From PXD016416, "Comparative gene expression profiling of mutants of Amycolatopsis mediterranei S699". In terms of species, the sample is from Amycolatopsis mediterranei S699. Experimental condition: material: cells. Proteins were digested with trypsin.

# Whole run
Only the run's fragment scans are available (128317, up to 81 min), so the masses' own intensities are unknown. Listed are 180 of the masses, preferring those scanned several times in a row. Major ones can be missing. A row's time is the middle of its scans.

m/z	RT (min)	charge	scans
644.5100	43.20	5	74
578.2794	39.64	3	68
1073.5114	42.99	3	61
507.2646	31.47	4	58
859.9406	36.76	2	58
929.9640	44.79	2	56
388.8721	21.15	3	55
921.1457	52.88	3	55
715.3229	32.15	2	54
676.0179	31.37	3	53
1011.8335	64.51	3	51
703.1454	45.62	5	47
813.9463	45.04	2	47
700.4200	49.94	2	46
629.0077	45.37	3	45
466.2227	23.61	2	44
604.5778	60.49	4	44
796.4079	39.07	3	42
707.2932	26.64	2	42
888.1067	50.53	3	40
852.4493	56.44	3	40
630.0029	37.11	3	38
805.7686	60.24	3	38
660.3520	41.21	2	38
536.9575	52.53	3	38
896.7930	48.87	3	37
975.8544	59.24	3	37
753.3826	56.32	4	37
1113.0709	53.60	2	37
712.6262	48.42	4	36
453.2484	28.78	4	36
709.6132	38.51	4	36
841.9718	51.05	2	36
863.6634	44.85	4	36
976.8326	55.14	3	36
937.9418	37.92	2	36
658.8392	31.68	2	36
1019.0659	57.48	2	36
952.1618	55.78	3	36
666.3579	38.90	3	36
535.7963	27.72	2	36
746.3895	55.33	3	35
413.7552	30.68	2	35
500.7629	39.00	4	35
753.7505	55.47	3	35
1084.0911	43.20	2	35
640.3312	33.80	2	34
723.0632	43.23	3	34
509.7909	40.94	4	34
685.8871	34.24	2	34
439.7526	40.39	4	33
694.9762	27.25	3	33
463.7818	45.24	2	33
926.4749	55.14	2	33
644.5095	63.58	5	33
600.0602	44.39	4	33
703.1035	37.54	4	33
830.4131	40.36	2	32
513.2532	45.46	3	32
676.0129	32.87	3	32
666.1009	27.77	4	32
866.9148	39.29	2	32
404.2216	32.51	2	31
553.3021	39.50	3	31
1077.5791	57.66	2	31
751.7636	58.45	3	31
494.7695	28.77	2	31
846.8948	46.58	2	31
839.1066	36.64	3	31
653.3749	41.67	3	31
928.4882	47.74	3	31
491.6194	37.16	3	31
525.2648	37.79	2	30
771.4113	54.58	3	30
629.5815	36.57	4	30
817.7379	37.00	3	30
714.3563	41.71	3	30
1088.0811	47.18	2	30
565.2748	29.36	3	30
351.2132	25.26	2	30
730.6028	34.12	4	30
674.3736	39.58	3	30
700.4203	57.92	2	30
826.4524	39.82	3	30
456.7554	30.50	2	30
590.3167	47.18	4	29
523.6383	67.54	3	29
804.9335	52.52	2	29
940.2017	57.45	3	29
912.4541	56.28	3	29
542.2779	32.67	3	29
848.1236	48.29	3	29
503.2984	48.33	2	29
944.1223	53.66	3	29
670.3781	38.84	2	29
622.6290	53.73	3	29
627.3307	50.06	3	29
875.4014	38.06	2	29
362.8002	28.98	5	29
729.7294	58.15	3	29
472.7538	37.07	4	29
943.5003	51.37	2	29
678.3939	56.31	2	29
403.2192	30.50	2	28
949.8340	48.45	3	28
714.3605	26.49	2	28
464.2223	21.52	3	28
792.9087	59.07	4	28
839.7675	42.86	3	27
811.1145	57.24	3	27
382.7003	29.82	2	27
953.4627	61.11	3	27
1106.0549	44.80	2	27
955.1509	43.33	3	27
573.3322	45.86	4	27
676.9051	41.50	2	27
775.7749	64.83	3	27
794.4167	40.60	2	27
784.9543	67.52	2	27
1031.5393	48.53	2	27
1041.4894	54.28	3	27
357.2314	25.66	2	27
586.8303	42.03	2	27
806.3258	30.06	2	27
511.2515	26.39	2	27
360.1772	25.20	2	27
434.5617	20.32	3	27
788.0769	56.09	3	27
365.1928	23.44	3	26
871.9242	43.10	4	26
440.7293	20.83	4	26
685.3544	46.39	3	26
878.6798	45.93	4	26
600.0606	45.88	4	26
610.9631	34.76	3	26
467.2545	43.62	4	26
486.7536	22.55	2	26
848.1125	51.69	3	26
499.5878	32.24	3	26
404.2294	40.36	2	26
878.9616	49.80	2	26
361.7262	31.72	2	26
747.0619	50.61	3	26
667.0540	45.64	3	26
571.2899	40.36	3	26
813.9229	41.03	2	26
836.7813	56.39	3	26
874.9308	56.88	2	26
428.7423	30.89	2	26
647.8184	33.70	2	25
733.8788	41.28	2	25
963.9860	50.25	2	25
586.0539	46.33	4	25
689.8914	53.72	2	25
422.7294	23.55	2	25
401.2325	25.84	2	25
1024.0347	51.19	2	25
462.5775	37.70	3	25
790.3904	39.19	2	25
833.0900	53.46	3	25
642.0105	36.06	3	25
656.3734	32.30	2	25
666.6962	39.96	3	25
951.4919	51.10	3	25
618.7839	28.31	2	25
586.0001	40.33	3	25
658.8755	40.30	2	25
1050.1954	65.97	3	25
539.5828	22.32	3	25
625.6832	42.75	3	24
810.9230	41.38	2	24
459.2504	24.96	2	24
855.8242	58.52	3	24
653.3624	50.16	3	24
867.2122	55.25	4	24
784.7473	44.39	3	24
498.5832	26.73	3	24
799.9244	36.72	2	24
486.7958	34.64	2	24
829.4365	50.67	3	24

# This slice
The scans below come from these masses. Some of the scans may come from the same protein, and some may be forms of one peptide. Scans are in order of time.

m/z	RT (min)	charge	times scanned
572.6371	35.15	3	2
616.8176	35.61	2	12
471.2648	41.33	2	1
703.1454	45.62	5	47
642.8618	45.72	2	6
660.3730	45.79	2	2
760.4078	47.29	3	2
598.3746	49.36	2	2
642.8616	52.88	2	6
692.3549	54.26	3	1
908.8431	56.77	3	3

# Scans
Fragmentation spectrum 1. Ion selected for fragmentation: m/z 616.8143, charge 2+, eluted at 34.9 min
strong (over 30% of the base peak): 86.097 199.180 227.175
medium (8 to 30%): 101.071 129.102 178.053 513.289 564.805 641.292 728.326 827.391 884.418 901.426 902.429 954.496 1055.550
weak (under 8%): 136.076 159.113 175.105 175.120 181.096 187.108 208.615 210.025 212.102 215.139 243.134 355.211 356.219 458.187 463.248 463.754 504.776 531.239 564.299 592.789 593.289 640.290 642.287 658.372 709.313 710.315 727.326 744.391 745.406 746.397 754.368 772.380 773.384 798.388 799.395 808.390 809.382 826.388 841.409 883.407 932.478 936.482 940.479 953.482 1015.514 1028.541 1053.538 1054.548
Fragment annotation:
101.071  a2
175.120  y1
773.384  b8
884.418  b9-H2O
902.429  b9
Proposed sequence: GAGGWRSTERR
P(correct): 0.25
Other possibilities: something unlisted, 0.75

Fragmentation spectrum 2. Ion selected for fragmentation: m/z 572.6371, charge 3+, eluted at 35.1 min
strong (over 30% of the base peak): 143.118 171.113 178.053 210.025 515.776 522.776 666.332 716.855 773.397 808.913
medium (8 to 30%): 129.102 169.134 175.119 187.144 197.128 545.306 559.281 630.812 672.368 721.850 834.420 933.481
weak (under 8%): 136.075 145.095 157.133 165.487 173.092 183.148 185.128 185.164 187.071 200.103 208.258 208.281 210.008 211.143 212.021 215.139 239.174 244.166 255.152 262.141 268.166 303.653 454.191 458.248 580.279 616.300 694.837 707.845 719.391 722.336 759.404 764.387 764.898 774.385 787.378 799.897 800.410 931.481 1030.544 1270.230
Fragment annotation:
143.118  a2
157.133  internal AL-CO
171.113  b2
173.092  internal TA
175.119  y1
185.128  internal AL
187.071  internal DA
187.144  internal LT-CO
197.128  internal LT-H2O
215.139  internal LT
458.248  y8^2+
522.776  y9^2+
545.306  y5
630.812  y11^2+
666.332  y12^2+
707.845  y13-H2O^2+
716.855  y13^2+
759.404  y7
764.387  y14-H2O^2+
773.397  y14^2+
800.410  y15-NH3^2+
808.913  y15^2+
Proposed sequence: VALTATDERVDAAVER
P(correct): 0.99

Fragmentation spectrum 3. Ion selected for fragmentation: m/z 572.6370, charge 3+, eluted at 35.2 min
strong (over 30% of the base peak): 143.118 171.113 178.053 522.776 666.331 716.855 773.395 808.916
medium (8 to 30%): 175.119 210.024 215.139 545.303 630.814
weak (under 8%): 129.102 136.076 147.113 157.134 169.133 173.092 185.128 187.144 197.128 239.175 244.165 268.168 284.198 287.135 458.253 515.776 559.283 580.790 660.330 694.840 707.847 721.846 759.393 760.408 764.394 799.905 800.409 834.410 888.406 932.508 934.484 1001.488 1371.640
Same precursor as scan 2 and at about the same time. Recurring here: that scan's y7, y8^2+, y9^2+, y11^2+, y12^2+, y13^2+, y14^2+ and y15^2+.
Fragment annotation:
143.118  a2
157.134  internal AL-CO
171.113  b2
173.092  internal TA
175.119  y1
185.128  internal AL
187.144  internal LT-CO
197.128  internal LT-H2O
215.139  internal LT
284.198  b3
287.135  y2-NH3
458.253  y8^2+
522.776  y9^2+
545.303  y5
630.814  y11^2+
660.330  y6
666.331  y12^2+
707.847  y13-H2O^2+
716.855  y13^2+
759.393  y7
764.394  y14-H2O^2+
773.395  y14^2+
799.905  y15-H2O^2+
800.409  y15-NH3^2+
808.916  y15^2+
Proposed sequence: VALTATDERVDAAVER
P(correct): 0.99

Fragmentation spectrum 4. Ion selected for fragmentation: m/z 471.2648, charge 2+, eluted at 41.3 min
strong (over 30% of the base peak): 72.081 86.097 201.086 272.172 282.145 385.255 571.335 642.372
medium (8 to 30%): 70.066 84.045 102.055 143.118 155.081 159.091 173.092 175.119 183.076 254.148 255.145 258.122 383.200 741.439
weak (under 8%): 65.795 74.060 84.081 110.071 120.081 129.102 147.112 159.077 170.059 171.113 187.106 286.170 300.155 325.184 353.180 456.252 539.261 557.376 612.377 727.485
Fragment annotation:
70.066  P immonium
72.081  V immonium
84.045  E-H2O immonium
86.097  L/I immonium
102.055  a1
143.118  internal AV-CO
159.091  W immonium
171.113  internal AV
173.092  a2
175.119  y1
183.076  b2-H2O
201.086  b2
255.145  y2-NH3
258.122  internal AW
272.172  y2
282.145  b3-H2O
286.170  y4^2+
300.155  b3
353.180  b4-H2O
385.255  y3
539.261  b5-H2O
571.335  y4
642.372  y5
741.439  y6
Proposed sequence: EAVAWLPR
P(correct): 0.99

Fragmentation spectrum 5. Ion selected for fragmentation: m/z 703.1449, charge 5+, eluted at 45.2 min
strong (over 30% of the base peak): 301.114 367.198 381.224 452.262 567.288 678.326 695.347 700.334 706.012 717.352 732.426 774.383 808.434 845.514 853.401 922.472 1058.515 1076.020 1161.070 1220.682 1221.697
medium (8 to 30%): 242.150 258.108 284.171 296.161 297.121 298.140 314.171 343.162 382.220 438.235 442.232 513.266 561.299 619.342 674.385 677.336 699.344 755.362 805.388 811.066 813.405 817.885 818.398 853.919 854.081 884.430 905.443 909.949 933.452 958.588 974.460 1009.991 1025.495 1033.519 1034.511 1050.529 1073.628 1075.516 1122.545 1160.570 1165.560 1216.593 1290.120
Fragment annotation: none
Proposed sequence: no reliable match
Several fragments fit a peptide of similar m/z: GKFDLILNTVSAK, charge 2, m/z 703.40; its peaks: y6 619.342, b6 674.385, y7 732.426, y8 845.514, y9 958.588, y11 1220.682

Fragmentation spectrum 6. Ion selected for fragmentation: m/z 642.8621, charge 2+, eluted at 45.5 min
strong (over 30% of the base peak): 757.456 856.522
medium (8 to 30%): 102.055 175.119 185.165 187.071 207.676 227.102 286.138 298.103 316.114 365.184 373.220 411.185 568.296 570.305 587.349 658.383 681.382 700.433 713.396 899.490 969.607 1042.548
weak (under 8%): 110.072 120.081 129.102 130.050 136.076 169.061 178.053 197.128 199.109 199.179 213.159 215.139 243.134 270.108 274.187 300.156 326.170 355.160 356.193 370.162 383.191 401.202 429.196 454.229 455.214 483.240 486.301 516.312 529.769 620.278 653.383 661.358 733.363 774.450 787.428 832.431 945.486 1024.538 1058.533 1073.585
Fragment annotation:
102.055  a1
169.061  b2-H2O
175.119  y1
185.165  internal LV-CO
187.071  b2
197.128  internal LT-H2O
199.109  internal PT
213.159  internal LV
215.139  internal LT
243.134  internal EL
298.103  b3-H2O
300.156  internal GEL
316.114  b3
356.193  y3-NH3
373.220  y3
401.202  a4
411.185  b4-H2O
429.196  b4
486.301  y4
587.349  y5
700.433  y6
757.456  y7
856.522  y8
969.607  y9
Proposed sequence: EGELVGLTLPTR
P(correct): 0.99

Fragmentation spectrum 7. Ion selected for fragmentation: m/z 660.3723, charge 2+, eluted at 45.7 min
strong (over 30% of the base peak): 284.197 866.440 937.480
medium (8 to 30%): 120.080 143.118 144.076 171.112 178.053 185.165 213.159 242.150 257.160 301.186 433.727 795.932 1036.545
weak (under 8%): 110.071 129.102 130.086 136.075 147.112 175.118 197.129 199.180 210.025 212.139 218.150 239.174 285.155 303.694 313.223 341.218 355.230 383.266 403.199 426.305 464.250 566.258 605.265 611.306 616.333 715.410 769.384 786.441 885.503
Fragment annotation:
120.080  F immonium
129.102  y1-H2O
130.086  y1-NH3
136.075  Y immonium
143.118  a2
147.112  y1
171.112  b2
185.165  internal LV-CO
213.159  internal LV
284.197  b3
301.186  y3
383.266  b4
403.199  internal PGTF
433.727  y8^2+
464.250  y4
566.258  internal PGTFY
769.384  y7
866.440  y8
937.480  y9
1036.545  y10
Proposed sequence: GILVAPGTFYGPK
P(correct): 0.99

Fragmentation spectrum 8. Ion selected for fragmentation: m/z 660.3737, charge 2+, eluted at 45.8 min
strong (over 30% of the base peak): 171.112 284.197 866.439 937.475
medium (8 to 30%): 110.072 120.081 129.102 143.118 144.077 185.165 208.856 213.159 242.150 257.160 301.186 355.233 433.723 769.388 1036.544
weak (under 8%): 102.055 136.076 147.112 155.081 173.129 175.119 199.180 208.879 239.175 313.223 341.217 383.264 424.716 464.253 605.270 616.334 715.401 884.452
The same precursor as scan 7 and at about the same time. Shared peaks include scan 7's y1, y3, y4, y7, y8, y8^2+, y9 and y10.
Fragment annotation:
120.081  F immonium
129.102  y1-H2O
136.076  Y immonium
143.118  a2
147.112  y1
155.081  internal PG
171.112  b2
185.165  internal LV-CO
213.159  internal LV
284.197  b3
301.186  y3
383.264  b4
424.716  y8-H2O^2+
433.723  y8^2+
464.253  y4
769.388  y7
866.439  y8
937.475  y9
1036.544  y10
Proposed sequence: GILVAPGTFYGPK
P(correct): 0.99

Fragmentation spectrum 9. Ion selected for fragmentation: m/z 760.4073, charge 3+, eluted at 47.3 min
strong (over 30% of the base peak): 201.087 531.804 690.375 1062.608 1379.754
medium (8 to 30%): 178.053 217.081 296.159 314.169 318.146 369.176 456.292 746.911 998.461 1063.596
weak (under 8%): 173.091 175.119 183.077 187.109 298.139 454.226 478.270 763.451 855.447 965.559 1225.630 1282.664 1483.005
Fragment annotation:
173.091  a2
175.119  y1
183.077  b2-H2O
187.109  internal SV
201.087  b2
217.081  internal SE
296.159  b3-H2O
314.169  b3
318.146  internal PGY
454.226  b5-H2O
456.292  y4
531.804  y10^2+
690.375  y13^2+
746.911  y14^2+
763.451  y7
965.559  y9
1062.608  y10
1379.754  y13
Proposed sequence: EALASVSEIPGYPTTHGIPALR
P(correct): 0.90

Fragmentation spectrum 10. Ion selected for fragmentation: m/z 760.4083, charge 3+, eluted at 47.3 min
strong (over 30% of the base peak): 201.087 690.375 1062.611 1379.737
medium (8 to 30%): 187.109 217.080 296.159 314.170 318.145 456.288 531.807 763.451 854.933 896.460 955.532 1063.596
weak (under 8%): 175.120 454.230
Same precursor as scan 9 and at about the same time. Recurring here: scan 9's b3, y1, y4, y7, y10, y10^2+, y13 and y13^2+.
Fragment annotation:
175.120  y1
187.109  internal SV
201.087  b2
217.080  internal SE
296.159  b3-H2O
314.170  b3
318.145  internal PGY
454.230  b5-H2O
456.288  y4
531.807  y10^2+
690.375  y13^2+
763.451  y7
1062.611  y10
1379.737  y13
Proposed sequence: EALASVSEIPGYPTTHGIPALR
P(correct): 0.90

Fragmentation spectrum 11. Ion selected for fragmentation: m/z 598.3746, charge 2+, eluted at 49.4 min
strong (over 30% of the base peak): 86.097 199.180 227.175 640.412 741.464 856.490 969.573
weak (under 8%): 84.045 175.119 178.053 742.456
Fragment annotation:
86.097  L/I immonium
175.119  y1
199.180  a2
227.175  b2
640.412  y6
741.464  y7
856.490  y8
969.573  y9
Proposed sequence: LILDTPALLAR
P(correct): 0.99

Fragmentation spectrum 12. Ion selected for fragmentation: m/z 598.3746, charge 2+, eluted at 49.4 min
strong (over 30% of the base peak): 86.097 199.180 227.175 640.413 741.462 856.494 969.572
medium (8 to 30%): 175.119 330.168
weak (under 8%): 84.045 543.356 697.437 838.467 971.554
Same precursor as scan 11 and at about the same time. The peaks in common include that scan's b2, y1, y6, y7, y8 and y9.
Fragment annotation:
86.097  L/I immonium
175.119  y1
199.180  a2
227.175  b2
330.168  internal LDT
543.356  y5
640.413  y6
741.462  y7
856.494  y8
969.572  y9
Proposed sequence: LILDTPALLAR
P(correct): 0.99

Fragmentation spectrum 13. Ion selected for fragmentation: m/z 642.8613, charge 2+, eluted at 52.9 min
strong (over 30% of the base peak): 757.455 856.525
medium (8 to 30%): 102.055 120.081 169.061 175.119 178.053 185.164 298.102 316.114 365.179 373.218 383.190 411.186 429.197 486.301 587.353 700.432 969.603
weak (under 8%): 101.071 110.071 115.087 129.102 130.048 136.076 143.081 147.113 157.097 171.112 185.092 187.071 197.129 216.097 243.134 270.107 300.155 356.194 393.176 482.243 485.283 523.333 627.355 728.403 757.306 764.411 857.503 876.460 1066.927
The same precursor as scan 6, but 7 min later. Recurring here: that scan's y1, y3, y4, y5, y6, y7, y8 and y9.
Fragment annotation:
102.055  a1
129.102  internal VG-CO
157.097  internal VG
169.061  b2-H2O
171.112  internal GL
175.119  y1
187.071  b2
243.134  internal EL
298.102  b3-H2O
300.155  internal GEL
316.114  b3
356.194  y3-NH3
373.218  y3
411.186  b4-H2O
429.197  b4
486.301  y4
587.353  y5
700.432  y6
757.455  y7
856.525  y8
969.603  y9
Proposed sequence: EGELVGLTLPTR
P(correct): 0.99

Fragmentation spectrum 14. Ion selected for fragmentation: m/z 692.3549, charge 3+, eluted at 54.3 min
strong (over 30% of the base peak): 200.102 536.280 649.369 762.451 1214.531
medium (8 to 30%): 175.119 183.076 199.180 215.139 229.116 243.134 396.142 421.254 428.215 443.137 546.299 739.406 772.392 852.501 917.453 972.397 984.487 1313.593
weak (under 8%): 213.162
Fragment annotation:
175.119  y1
213.162  internal VI
215.139  a2
229.116  internal LD
243.134  b2
421.254  y3
443.137  internal PDDD
536.280  y4
546.299  b4
649.369  y5
762.451  y6
772.392  b6
984.487  b8
1214.531  b10
1313.593  b11
Proposed sequence: LEFRPEPDDDVILDVFR
P(correct): 0.99

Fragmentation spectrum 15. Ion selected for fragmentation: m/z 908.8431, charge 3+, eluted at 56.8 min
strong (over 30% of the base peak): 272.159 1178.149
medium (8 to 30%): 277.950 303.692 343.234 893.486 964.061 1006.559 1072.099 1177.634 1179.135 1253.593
Fragment annotation:
272.159  b3
893.486  y8
1006.559  y9
1177.634  y23^2+
Proposed sequence: TGLVPDTDLRPALAAGVALTAFQTGLR
P(correct): 0.60
Other possibilities: something unlisted, 0.40

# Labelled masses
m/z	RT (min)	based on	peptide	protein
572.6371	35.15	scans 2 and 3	VALTATDERVDAAVER	N-succinyldiaminopimelate aminotransferase (A0A9R0NRY2)
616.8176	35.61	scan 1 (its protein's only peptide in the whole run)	GAGGWRSTERR (only a guess)	SnoaL-like domain-containing protein (A0A9R0P385), if the peptide is right (rests on one peptide)
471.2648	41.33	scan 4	EAVAWLPR	N-succinyldiaminopimelate aminotransferase (A0A9R0NRY2)
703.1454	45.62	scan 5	unassigned	-
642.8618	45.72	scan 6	EGELVGLTLPTR	N-acetyltransferase domain-containing protein (A0A9R0UDZ9)
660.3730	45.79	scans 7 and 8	GILVAPGTFYGPK	N-succinyldiaminopimelate aminotransferase (A0A9R0NRY2)
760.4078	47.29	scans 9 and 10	EALASVSEIPGYPTTHGIPALR	N-succinyldiaminopimelate aminotransferase (A0A9R0NRY2)
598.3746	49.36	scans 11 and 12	LILDTPALLAR	TetR family transcriptional regulator (A0A9R0UAZ6)
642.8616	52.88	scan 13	EGELVGLTLPTR	N-acetyltransferase domain-containing protein (A0A9R0UDZ9)
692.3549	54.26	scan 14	LEFRPEPDDDVILDVFR	N-acetyltransferase domain-containing protein (A0A9R0UDZ9)
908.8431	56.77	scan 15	TGLVPDTDLRPALAAGVALTAFQTGLR (uncertain)	TetR family transcriptional regulator (A0A9R0UAZ6), if the peptide is right

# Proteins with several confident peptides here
- Scans 2, 3, 4, 7, 8, 9 and 10: 4 peptides of N-succinyldiaminopimelate aminotransferase (RAM_05225, A0A9R0NRY2). These scans cover residues 46-67, 96-103, 326-338 and 345-360 of its 363 residues.
- Scans 6, 13 and 14: 2 peptides of N-acetyltransferase domain-containing protein (RAM_44205, A0A9R0UDZ9). These scans cover residues 154-170 and 218-229 of its 300 residues.